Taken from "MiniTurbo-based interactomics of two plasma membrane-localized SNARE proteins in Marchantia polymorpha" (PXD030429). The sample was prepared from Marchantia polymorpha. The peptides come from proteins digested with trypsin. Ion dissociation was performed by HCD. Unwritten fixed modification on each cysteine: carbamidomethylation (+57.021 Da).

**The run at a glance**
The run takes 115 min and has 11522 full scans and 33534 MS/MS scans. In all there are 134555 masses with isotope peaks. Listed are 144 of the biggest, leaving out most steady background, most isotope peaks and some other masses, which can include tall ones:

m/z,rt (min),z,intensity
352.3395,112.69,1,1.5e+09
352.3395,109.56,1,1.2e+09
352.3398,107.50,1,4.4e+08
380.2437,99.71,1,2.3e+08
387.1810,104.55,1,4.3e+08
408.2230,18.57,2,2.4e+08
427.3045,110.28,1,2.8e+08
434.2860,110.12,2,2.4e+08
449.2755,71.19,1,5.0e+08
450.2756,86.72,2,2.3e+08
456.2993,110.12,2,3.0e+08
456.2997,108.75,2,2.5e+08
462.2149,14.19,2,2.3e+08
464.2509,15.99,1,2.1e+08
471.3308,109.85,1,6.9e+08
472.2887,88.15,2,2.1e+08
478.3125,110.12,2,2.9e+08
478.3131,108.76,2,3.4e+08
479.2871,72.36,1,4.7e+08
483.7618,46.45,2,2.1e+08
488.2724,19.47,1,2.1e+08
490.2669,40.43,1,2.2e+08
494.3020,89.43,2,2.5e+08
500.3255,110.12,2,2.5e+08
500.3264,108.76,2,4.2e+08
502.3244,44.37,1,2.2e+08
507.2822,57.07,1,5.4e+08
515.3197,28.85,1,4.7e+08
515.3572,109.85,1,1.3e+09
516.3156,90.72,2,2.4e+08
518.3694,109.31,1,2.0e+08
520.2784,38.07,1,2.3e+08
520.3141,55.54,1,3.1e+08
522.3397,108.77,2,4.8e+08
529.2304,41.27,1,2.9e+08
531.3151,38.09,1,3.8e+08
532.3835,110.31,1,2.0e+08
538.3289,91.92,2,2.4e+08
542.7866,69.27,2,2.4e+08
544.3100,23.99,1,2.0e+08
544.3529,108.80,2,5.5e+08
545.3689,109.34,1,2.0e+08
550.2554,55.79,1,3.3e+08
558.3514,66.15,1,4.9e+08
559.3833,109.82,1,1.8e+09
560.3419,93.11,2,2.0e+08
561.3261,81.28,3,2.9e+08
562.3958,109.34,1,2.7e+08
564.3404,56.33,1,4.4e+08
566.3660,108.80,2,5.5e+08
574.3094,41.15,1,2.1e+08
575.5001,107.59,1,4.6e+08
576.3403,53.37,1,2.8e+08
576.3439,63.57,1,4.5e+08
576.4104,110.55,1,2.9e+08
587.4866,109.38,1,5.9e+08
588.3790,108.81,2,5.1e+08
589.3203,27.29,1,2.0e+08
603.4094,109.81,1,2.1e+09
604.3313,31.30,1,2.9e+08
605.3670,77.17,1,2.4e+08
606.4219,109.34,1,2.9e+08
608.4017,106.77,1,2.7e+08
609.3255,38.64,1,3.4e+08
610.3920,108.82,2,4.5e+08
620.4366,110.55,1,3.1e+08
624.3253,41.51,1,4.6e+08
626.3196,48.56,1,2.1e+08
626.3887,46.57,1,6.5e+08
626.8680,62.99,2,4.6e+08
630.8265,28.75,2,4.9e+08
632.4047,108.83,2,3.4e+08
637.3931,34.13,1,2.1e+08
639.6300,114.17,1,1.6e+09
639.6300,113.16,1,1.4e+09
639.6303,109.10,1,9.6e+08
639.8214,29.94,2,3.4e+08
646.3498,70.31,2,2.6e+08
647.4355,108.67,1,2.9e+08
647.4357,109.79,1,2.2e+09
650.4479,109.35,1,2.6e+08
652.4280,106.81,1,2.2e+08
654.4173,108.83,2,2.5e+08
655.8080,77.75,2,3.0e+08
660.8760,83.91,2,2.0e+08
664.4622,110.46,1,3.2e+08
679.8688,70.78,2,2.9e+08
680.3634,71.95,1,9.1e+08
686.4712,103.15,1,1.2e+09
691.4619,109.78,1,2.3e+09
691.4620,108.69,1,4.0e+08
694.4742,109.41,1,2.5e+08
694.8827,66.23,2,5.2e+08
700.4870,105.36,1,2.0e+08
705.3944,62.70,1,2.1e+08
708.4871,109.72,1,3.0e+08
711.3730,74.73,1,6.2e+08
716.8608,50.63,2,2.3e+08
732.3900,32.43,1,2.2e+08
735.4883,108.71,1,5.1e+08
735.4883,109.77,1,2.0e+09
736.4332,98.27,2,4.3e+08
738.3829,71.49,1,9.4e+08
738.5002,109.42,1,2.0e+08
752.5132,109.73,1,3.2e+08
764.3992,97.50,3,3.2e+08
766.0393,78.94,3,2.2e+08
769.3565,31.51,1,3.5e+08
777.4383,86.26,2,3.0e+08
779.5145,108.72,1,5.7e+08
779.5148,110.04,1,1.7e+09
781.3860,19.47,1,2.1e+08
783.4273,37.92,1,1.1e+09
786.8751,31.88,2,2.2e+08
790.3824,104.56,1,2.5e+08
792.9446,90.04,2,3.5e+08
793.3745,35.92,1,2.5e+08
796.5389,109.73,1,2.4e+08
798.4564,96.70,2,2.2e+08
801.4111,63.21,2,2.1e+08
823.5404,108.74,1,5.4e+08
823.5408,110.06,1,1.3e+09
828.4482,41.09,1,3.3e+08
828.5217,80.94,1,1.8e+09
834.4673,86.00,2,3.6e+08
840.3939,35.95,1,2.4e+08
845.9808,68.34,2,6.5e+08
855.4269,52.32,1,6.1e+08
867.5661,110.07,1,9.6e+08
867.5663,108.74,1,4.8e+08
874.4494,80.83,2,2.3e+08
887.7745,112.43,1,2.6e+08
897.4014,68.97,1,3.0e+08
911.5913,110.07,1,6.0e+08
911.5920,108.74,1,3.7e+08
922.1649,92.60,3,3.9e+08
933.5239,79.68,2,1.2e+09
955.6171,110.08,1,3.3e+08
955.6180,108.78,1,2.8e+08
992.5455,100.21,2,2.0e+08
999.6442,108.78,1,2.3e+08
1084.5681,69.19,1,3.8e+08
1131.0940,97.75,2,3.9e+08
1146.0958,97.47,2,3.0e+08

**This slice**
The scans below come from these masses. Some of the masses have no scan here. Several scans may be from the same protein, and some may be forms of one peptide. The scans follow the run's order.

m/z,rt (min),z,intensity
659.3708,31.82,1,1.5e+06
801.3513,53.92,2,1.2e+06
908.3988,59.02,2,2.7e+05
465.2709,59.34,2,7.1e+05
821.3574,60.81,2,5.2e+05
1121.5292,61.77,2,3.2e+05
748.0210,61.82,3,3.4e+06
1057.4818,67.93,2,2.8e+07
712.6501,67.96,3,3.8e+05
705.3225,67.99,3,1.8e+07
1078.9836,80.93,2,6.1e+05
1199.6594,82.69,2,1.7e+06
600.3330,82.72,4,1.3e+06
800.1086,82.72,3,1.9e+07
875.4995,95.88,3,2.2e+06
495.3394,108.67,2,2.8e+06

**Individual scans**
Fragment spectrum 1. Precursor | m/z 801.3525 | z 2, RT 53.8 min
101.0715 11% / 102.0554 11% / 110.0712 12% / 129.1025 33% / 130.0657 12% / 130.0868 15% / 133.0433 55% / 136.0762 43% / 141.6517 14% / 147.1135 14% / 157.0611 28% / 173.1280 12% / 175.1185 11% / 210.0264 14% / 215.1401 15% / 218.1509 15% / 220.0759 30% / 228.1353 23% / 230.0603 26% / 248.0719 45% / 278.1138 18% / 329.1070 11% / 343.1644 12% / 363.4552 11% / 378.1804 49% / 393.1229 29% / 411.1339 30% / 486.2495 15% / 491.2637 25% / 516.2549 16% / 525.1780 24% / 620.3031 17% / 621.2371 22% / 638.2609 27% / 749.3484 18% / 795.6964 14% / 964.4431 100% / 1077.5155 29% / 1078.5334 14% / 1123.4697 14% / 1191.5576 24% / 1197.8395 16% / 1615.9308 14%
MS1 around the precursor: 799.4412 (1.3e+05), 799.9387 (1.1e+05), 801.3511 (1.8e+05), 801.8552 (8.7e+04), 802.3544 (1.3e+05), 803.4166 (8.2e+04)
Likeliest peptide: CSYNLSQEELCAK
Conf.: firm, 99%
Could also be: none
Peak labels:
y8: 964.4431
a1: 133.0433
y3: 378.1804
b2: 248.0719
Imm-Y: 136.0762
y1-H2O: 129.1025
a2: 220.0759
b3: 411.1339
y9: 1077.5155
b3-H2O: 393.1229
b5: 638.2609
b2-H2O: 230.0603
y4: 491.2637
b4: 525.1780
y10: 1191.5576
NL internal: 228.1353
b5-NH3: 621.2371
y6: 749.3484
YN internal: 278.1138
y5: 620.3031
y1-NH3: 130.0868
y2: 218.1509
y1: 147.1135
Imm-E: 102.0554
Imm-Q: 101.0715

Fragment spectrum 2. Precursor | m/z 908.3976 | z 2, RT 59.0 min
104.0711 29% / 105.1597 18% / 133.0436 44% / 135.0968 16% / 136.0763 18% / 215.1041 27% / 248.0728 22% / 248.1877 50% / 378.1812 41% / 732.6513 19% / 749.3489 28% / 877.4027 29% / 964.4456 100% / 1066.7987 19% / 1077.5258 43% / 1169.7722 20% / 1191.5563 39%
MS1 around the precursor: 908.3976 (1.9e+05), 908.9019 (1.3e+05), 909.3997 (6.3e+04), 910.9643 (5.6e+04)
Against scan 1, this peptide measures about 214.09 Da heavier. Recurring here: scan 1's y3, y6, y8, y9 and y10.
Likeliest peptide: VDCSYNLSQEELCAK
Conf.: firm, 99%
Could also be: none
Peak labels:
y8: 964.4456
Imm-C(cam): 133.0436
y9: 1077.5258
y3: 378.1812
y10: 1191.5563
y7: 877.4027
y6: 749.3489
b2: 215.1041
Imm-Y: 136.0763

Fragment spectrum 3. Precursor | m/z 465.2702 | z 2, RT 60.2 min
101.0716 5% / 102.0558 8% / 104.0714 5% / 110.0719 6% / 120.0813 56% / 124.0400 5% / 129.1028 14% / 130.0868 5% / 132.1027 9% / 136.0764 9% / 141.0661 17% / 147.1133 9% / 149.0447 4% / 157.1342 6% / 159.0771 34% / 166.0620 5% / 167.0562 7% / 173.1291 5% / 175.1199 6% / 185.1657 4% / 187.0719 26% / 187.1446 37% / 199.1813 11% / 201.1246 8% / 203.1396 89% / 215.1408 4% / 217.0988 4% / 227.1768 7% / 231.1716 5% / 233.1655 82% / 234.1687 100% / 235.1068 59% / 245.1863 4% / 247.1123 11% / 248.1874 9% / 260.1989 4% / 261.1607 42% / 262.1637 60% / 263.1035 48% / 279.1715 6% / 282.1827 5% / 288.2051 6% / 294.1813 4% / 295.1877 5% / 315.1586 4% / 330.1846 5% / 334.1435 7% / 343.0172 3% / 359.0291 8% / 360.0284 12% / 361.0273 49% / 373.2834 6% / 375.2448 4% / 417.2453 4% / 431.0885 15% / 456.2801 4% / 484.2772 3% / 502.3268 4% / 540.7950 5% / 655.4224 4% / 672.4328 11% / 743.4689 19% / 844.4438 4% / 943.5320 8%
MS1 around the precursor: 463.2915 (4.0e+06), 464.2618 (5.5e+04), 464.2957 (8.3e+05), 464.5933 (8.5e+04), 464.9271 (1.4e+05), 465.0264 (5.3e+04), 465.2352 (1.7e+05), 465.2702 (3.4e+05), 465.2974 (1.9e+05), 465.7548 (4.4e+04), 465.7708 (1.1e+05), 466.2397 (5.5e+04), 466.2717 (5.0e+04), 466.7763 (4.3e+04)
Likeliest peptide: GEAGLELLK
Conf.: good, 90%
Could also be: none
Peak labels:
a2: 159.0771
b2: 187.0719
y7: 743.4689
y1-H2O: 129.1028
y6: 672.4328
y1: 147.1133
Imm-E: 102.0558
y3: 373.2834
y1-NH3: 130.0868
y2: 260.1989
y4: 502.3268

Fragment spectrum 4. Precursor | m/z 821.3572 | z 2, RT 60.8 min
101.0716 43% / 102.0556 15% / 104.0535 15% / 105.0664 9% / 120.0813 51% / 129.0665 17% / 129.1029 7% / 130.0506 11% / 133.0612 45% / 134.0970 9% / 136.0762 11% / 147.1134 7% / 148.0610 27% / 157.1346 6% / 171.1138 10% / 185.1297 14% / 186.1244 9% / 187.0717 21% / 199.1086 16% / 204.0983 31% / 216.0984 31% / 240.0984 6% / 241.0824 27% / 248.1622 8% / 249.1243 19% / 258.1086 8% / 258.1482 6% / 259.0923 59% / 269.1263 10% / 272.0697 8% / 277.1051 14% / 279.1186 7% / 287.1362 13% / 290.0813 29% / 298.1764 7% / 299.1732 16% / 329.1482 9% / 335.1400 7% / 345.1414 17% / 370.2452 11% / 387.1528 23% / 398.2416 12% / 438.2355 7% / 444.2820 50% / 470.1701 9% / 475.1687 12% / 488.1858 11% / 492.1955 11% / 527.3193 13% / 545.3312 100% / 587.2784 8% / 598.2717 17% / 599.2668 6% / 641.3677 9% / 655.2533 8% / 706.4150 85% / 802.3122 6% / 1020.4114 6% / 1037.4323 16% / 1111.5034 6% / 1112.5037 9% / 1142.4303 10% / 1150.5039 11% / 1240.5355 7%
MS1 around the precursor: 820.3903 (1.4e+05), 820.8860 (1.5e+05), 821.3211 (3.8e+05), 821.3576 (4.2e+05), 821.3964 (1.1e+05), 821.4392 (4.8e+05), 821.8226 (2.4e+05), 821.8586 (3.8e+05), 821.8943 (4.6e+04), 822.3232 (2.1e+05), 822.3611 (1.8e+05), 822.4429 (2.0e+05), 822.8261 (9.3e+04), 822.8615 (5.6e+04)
Likeliest peptide: IANVDCSYNLSQEE
Conf.: firm, 99%
Could also be: none
Peak labels:
y2-H2O: 259.0923
Imm-Q: 101.0716
y1: 148.0610
y3-H2O: 387.1528
SQE internal: 345.1414
b3: 299.1732
b9: 1037.4323
Imm-E: 102.0556
y2: 277.1051
b2: 185.1297
b4: 398.2416
y4-NH3: 475.1687
y4: 492.1955
y1-H2O: 130.0506
Imm-Y: 136.0762
a4: 370.2452
NVD internal: 329.1482
y5-H2O: 587.2784
b9-NH3: 1020.4114
a2: 157.1346

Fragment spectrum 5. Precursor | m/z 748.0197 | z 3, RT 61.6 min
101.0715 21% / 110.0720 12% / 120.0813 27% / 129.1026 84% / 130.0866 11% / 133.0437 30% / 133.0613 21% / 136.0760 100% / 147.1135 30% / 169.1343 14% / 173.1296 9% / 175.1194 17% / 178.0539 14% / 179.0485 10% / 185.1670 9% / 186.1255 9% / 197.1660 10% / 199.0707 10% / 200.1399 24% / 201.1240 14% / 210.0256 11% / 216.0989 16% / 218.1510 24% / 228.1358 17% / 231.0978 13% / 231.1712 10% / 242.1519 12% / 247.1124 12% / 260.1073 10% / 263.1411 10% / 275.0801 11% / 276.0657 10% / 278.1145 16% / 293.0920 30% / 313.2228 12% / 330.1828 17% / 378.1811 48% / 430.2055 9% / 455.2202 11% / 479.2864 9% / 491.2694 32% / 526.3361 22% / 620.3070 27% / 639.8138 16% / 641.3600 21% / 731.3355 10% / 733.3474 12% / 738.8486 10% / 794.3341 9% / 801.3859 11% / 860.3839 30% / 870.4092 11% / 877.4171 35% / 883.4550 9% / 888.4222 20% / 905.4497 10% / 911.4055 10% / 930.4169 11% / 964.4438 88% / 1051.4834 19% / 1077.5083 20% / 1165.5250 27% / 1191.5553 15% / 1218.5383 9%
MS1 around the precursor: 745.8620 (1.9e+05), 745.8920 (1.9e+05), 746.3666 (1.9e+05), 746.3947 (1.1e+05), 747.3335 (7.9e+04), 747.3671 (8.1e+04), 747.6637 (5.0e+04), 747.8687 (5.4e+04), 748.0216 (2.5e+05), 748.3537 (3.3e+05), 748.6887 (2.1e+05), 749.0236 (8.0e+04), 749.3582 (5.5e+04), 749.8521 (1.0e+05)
Relative to scan 2, the neutral mass is about 426.26 Da heavier. Recurring here: that scan's y3, y7, y8, y9 and y10. Moved by the same mass: scan 2's b2 to 641.3600 (b6 here).
Likeliest peptide: KIANVDCSYNLSQEELCAK
Conf.: firm, 99%
Could also be: none
Peak labels:
Imm-Y: 136.0760
y8: 964.4438
y1-H2O: 129.1026
y3: 378.1811
y7: 877.4171
y4: 491.2694
y1: 147.1135
Imm-C(cam): 133.0437
y7-NH3: 860.3839
b10: 1165.5250
y5: 620.3070
y2: 218.1510
y2-H2O: 200.1399
b5: 526.3361
Imm-Q: 101.0715
b6: 641.3600
b8: 888.4222
y9: 1077.5083
b9: 1051.4834
NL internal: 228.1358
b11^2: 639.8138
YN internal: 278.1145
SQ internal: 216.0989
y10: 1191.5553
y2-NH3: 201.1240
b3: 313.2228
y1-NH3: 130.0866
b8-H2O: 870.4092
b7: 801.3859
b13-NH3^2: 738.8486
y6-H2O: 731.3355
DC internal: 276.0657
y7-H2O^2: 430.2055

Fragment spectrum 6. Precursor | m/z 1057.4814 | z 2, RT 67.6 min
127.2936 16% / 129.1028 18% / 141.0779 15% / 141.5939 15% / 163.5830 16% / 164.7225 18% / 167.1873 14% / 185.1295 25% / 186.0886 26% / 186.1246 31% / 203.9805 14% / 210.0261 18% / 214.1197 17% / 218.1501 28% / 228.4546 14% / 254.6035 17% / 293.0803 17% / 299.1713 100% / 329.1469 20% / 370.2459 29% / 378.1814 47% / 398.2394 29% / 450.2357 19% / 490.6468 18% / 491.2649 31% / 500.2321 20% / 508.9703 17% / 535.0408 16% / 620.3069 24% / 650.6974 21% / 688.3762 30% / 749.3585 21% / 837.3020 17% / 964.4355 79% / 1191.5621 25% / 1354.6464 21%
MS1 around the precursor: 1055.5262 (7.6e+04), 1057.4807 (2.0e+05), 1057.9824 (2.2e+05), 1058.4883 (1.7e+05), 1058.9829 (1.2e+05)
Compared with scan 5, this peptide measures about 128.09 Da lighter. Shared peaks include scan 5's y2, y3, y4, y5, y8 and y10. Shifted by that mass: that scan's b3 to 185.1295 (b2 here), b5 to 398.2394 (b4 here).
Likeliest peptide: IANVDCSYNLSQEELCAK
Conf.: firm, 99%
Could also be: none
Peak labels:
b3: 299.1713
y8: 964.4355
y3: 378.1814
NV-CO internal: 186.1246
y4: 491.2649
b4: 398.2394
a4: 370.2459
y2: 218.1501
AN internal: 186.0886
y10: 1191.5621
b2: 185.1295
y5: 620.3069
y11: 1354.6464
y6: 749.3585
NVD internal: 329.1469
QEEL internal: 500.2321
y1-H2O: 129.1028
NV internal: 214.1197

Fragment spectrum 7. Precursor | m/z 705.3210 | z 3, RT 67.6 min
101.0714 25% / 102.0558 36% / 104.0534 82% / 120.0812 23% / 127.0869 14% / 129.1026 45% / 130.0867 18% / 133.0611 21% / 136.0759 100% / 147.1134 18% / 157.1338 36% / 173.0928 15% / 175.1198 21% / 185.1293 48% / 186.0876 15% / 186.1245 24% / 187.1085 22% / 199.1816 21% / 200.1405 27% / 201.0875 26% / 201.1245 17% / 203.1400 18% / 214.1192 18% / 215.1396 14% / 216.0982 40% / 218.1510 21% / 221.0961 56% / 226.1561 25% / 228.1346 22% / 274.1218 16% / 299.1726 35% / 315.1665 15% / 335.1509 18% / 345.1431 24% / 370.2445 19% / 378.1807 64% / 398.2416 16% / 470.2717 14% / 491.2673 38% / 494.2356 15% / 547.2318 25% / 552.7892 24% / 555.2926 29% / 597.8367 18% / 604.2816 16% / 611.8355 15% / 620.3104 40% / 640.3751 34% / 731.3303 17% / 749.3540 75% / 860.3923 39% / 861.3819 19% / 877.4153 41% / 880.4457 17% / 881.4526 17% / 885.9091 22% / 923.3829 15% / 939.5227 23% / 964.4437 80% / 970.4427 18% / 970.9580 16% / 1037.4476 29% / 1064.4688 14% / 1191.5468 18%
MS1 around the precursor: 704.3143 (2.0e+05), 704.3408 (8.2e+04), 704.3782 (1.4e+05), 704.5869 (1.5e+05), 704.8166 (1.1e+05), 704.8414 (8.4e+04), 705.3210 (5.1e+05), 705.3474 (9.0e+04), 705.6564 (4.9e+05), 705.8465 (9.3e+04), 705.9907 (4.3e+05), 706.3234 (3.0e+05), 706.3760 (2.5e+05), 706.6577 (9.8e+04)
Same neutral mass as scan 6, in a different charge state and at about the same time. Recurring here: scan 6's b3, b4, y2, y3, y4, y5, y6 and y8.
Likeliest peptide: IANVDCSYNLSQEELCAK
Conf.: firm, 99%
Could also be: none
Peak labels:
Imm-Y: 136.0759
y8: 964.4437
y6: 749.3540
y3: 378.1807
b2: 185.1293
y1-H2O: 129.1026
y7: 877.4153
y5: 620.3104
SQ internal: 216.0982
y7-NH3: 860.3923
y4: 491.2673
a2: 157.1338
Imm-E: 102.0558
b3: 299.1726
b9: 1037.4476
y2-H2O: 200.1405
Imm-Q: 101.0714
SQE internal: 345.1431
NV-CO internal: 186.1245
NL internal: 228.1346
y2: 218.1510
a4: 370.2445
y1: 147.1134
y1-NH3: 130.0867
NV internal: 214.1192
y2-NH3: 201.1245
b4: 398.2416
LC internal: 274.1218
AN internal: 186.0876
NLS internal: 315.1665

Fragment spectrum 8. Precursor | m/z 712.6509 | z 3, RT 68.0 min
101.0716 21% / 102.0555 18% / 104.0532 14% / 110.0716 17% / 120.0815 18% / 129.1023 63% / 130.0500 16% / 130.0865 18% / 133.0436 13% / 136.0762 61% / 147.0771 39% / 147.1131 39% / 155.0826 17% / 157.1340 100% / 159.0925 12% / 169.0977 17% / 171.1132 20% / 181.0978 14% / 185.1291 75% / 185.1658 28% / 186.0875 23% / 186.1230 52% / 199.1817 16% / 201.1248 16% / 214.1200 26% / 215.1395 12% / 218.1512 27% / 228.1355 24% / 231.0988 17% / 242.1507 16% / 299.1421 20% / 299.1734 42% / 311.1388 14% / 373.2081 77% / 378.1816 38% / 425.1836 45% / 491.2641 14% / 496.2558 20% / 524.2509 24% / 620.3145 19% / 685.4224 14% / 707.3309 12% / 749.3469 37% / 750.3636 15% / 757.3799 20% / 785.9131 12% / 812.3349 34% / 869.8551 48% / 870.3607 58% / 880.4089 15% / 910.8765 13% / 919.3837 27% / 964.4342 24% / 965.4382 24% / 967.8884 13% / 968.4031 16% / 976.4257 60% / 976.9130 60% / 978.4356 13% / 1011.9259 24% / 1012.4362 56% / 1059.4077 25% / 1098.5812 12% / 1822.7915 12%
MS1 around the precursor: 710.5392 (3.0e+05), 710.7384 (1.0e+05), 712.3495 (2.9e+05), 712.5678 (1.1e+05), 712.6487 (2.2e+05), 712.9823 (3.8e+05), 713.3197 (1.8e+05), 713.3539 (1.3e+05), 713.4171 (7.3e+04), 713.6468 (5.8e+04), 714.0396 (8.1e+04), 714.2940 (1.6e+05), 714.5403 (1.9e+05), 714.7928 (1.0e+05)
Compared with scan 6, this peptide measures about 21.98 Da heavier. Shared peaks include that scan's b2, b3, y2, y3, y4, y5, y6 and y8.
Likeliest peptide: IANVDCSYNLSQEELCAK, carrying a sodium ion in place of a proton (+21.982 Da) at an undetermined site
Conf.: good, 90%
Could also be: none
Peak labels:
a2: 157.1340
b2: 185.1291
y1-H2O: 129.1023
Imm-Y: 136.0762
y16^2: 976.4257
y14^2 iso1: 870.3607
y17^2 iso1: 1012.4362
y14^2: 869.8551
b3: 299.1734
y1: 147.1131
y3: 378.1816
y6: 749.3469
y2: 218.1512
y15^2: 919.3837
b9: 1059.4077
y17^2: 1011.9259
y8 iso1: 965.4382
y8: 964.4342
Imm-Q: 101.0716
y5: 620.3145
Imm-E: 102.0555
y1-NH3: 130.0865
y2-NH3: 201.1248
y4: 491.2641
Imm-C(cam): 133.0436
y15-NH3^2: 910.8765
y16-NH3^2: 967.8884

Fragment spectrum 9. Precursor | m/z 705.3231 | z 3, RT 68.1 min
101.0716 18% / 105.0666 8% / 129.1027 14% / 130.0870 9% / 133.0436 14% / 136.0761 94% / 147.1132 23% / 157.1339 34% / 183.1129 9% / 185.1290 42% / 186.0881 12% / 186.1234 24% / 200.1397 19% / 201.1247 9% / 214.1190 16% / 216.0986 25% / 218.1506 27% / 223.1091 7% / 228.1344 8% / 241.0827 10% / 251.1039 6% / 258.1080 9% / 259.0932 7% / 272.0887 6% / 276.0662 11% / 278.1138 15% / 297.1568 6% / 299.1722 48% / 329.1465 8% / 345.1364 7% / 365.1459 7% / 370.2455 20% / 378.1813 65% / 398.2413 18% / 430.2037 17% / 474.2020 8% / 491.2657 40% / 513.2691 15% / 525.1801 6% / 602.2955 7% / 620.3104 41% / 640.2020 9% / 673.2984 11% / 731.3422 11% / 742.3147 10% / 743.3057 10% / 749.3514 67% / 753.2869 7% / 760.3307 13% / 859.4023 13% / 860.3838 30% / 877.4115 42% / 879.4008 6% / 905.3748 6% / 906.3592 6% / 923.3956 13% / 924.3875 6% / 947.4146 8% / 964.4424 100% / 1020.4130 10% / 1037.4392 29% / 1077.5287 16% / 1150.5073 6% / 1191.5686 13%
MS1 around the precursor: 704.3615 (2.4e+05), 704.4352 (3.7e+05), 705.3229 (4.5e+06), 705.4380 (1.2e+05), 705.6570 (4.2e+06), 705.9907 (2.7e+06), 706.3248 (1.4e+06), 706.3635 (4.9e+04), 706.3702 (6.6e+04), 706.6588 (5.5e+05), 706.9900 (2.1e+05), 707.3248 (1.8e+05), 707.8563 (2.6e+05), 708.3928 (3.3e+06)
The same neutral mass as scan 6, in a different charge state. Recurring here: scan 6's b4, y2, y3, y4, y5, y6, y8 and y10.
Likeliest peptide: IANVDCSYNLSQEELCAK
Conf.: firm, 99%
Could also be: none
Peak labels:
y8: 964.4424
Imm-Y: 136.0761
y6: 749.3514
y3: 378.1813
b3: 299.1722
b2: 185.1290
y7: 877.4115
y5: 620.3104
y4: 491.2657
a2: 157.1339
y7-NH3: 860.3838
b9: 1037.4392
y2: 218.1506
SQ internal: 216.0986
NV-CO internal: 186.1234
y1: 147.1132
a4: 370.2455
y2-H2O: 200.1397
Imm-Q: 101.0716
b4: 398.2413
y7-H2O^2: 430.2037
y9: 1077.5287
NV internal: 214.1190
YN internal: 278.1138
b5: 513.2691
y1-H2O: 129.1027
Imm-C(cam): 133.0436
b7: 760.3307
y10: 1191.5686
y7-H2O: 859.4023
b8: 923.3956
AN internal: 186.0881
y6-H2O: 731.3422
b6: 673.2984
DC internal: 276.0662
b7-NH3: 743.3057
b9-NH3: 1020.4130
EE-H2O internal: 241.0827
b7-H2O: 742.3147
y2-NH3: 201.1247
y1-NH3: 130.0870
QE internal: 258.1080
NVD internal: 329.1465
ELCA internal: 474.2020
NL internal: 228.1344
y8-NH3: 947.4146
y5-H2O: 602.2955
SY-CO internal: 223.1091
SYN internal: 365.1459
EE internal: 259.0932
CSYN internal: 525.1801
SY internal: 251.1039

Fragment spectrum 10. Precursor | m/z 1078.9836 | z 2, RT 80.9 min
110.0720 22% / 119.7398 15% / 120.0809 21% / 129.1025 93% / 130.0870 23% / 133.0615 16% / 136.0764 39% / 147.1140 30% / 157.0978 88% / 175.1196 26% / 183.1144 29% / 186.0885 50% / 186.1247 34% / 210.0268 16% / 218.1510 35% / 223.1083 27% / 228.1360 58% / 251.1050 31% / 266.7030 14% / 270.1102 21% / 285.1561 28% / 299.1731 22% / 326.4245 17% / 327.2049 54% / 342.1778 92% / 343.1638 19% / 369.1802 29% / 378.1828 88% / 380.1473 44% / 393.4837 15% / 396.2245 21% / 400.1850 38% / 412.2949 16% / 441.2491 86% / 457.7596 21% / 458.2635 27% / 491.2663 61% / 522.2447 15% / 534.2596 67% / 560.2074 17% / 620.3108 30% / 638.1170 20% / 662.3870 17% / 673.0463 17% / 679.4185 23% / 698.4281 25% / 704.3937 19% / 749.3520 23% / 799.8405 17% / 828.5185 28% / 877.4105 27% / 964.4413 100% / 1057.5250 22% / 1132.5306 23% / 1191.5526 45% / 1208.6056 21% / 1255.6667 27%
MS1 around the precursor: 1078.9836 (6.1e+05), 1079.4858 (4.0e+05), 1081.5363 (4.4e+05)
Relative to scan 6, this peptide measures about 43.00 Da heavier. The peaks in common include that scan's y2, y3, y4, y5, y6 and y8. Moved by the same mass: scan 6's b2 to 228.1360, b3 to 342.1778, b4 to 441.2491.
Likeliest peptide: (carb)-IANVDCSYNLSQEELCAK
Conf.: good, 90%
Could also be: none
Peak labels:
y8: 964.4413
a1: 129.1025
b3: 342.1778
b1: 157.0978
y3: 378.1828
b4: 441.2491
y4: 491.2663
b2: 228.1360
AN internal: 186.0885
Imm-Y: 136.0764
ANVD internal: 400.1850
y2: 218.1510
SY internal: 251.1050
y5: 620.3108
y1: 147.1140
ANV internal: 285.1561
SY-CO internal: 223.1083
y7: 877.4105
y6: 749.3520
y1-NH3: 130.0870

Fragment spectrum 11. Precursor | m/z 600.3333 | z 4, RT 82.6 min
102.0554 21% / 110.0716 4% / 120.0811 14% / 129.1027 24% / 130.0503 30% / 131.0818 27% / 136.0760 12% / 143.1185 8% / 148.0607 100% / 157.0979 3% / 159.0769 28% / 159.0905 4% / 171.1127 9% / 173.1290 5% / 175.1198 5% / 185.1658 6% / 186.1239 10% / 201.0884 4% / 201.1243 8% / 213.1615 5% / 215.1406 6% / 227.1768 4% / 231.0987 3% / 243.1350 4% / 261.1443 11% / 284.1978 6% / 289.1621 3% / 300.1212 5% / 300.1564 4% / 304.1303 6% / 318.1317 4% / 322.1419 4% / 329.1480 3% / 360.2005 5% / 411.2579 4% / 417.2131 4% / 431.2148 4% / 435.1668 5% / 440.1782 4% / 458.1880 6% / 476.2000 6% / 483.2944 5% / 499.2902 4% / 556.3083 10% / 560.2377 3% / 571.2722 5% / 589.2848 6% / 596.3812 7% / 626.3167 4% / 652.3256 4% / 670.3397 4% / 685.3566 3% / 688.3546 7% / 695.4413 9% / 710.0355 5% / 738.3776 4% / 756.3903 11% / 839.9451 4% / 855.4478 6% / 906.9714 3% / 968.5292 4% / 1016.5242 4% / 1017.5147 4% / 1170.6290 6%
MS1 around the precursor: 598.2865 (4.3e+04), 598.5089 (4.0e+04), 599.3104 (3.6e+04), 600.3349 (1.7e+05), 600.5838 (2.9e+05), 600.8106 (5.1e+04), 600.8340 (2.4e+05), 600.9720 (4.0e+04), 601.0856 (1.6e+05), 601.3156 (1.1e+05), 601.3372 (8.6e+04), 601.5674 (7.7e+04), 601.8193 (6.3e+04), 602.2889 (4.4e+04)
Likeliest peptide: SASTEIVGKPTVLVAEKLGEAGLE
Conf.: good, 90%
Could also be: none
Peak labels:
y1: 148.0607
y1-H2O: 130.0503
b2: 159.0769
a2: 131.0818
VG-CO internal: 129.1027
Imm-E: 102.0554
y2: 261.1443
GK internal: 186.1239
VA internal: 171.1127
VA-CO internal: 143.1185
TV internal: 201.1243
b7: 688.3546
b12: 1170.6290
b9-H2O: 855.4478
LVA internal: 284.1978
b5-H2O: 458.1880
IV-CO internal: 185.1658
b6: 589.2848
b5: 476.2000
STE-H2O internal: 300.1212
b6-H2O: 571.2722
IV internal: 213.1615
TV-CO internal: 173.1290
y3-H2O: 300.1564
STE internal: 318.1317
PTVL internal: 411.2579
y10: 1016.5242
AE internal: 201.0884
STEI internal: 431.2148
y2-H2O: 243.1350
b7-H2O: 670.3397
VG internal: 157.0979
TE internal: 231.0987
b4-H2O: 329.1480

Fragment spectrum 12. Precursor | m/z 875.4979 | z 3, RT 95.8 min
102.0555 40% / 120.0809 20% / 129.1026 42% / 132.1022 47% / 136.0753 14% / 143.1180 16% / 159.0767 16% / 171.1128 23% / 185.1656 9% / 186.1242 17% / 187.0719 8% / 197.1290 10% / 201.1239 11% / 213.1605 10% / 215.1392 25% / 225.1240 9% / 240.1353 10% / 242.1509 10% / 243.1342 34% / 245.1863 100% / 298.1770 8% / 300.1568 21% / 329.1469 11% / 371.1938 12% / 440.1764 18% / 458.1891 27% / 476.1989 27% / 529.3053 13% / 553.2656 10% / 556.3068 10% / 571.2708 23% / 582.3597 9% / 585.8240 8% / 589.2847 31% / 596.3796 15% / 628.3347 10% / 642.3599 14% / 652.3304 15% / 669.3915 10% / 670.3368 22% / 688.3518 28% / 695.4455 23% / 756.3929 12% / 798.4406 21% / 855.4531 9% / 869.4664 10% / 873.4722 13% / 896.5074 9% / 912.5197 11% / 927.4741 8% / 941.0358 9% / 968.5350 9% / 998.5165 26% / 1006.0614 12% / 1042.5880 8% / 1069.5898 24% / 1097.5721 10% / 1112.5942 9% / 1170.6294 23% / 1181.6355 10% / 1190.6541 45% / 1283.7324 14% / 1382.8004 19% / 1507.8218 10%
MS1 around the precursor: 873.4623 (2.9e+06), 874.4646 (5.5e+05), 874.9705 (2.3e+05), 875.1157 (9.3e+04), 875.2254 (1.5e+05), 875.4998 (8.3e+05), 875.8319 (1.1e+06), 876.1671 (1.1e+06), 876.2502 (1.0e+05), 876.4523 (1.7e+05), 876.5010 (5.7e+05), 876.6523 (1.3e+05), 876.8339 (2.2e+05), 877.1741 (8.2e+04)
Compared with scan 11, this peptide measures about 226.17 Da heavier. Shared peaks include scan 11's b2, b5, b6, b7 and b12.
Likeliest peptide: SASTEIVGKPTVLVAEKLGEAGLELL
Conf.: firm, 99%
Could also be: none
Peak labels:
y2: 245.1863
y1: 132.1022
b24^2: 1190.6541
Imm-E: 102.0555
EI internal: 243.1342
b6: 589.2847
b7: 688.3518
b5: 476.1989
b5-H2O: 458.1891
EI-CO internal: 215.1392
b22^2: 1069.5898
b12: 1170.6294
VA internal: 171.1128
b6-H2O: 571.2708
b7-H2O: 670.3368
VAE internal: 300.1568
b14: 1382.8004
GK internal: 186.1242
VA-CO internal: 143.1180
b2: 159.0767
b13^2: 642.3599
b13: 1283.7324
b9: 873.4722
LGEA internal: 371.1938
b4-H2O: 329.1469
TV internal: 201.1239
b18^2: 912.5197
b24-H2O^2: 1181.6355
IV internal: 213.1605
AGL internal: 242.1509
IV-CO internal: 185.1656
b19^2: 941.0358
EI-H2O internal: 225.1240
b9-H2O: 855.4531
y9-H2O: 896.5074
PTV internal: 298.1770
b12^2: 585.8240
GE internal: 187.0719

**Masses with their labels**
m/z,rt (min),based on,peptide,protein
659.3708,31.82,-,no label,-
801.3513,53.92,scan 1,CSYNLSQEELCAK,D-3-phosphoglycerate dehydrogenase (A0A2R6X868)
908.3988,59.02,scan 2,VDCSYNLSQEELCAK,D-3-phosphoglycerate dehydrogenase (A0A2R6X868)
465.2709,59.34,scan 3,GEAGLELLK,D-3-phosphoglycerate dehydrogenase (A0A2R6X868)
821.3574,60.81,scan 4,IANVDCSYNLSQEE,D-3-phosphoglycerate dehydrogenase (A0A2R6X868)
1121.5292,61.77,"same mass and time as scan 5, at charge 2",KIANVDCSYNLSQEELCAK,D-3-phosphoglycerate dehydrogenase (A0A2R6X868)
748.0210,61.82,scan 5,KIANVDCSYNLSQEELCAK,D-3-phosphoglycerate dehydrogenase (A0A2R6X868)
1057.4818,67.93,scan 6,IANVDCSYNLSQEELCAK,D-3-phosphoglycerate dehydrogenase (A0A2R6X868)
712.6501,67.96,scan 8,"IANVDCSYNLSQEELCAK, carrying a sodium ion in place of a proton (+21.982 Da) at an undetermined site",D-3-phosphoglycerate dehydrogenase (A0A2R6X868)
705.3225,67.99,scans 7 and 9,IANVDCSYNLSQEELCAK,D-3-phosphoglycerate dehydrogenase (A0A2R6X868)
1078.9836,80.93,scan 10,(carb)-IANVDCSYNLSQEELCAK,D-3-phosphoglycerate dehydrogenase (A0A2R6X868)
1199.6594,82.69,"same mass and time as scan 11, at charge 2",SASTEIVGKPTVLVAEKLGEAGLE,D-3-phosphoglycerate dehydrogenase (A0A2R6X868)
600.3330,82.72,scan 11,SASTEIVGKPTVLVAEKLGEAGLE,D-3-phosphoglycerate dehydrogenase (A0A2R6X868)
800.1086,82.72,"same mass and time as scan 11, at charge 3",SASTEIVGKPTVLVAEKLGEAGLE,D-3-phosphoglycerate dehydrogenase (A0A2R6X868)
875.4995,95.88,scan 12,SASTEIVGKPTVLVAEKLGEAGLELL,D-3-phosphoglycerate dehydrogenase (A0A2R6X868)
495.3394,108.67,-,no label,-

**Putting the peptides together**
- Scans 1, 2, 3, 4, 5, 6, 7, 8, 9, 10, 11 and 12: 8 peptides of D-3-phosphoglycerate dehydrogenase (MARPO_0030s0029, A0A2R6X868). These scans cover residues 81-126 of its 630 residues.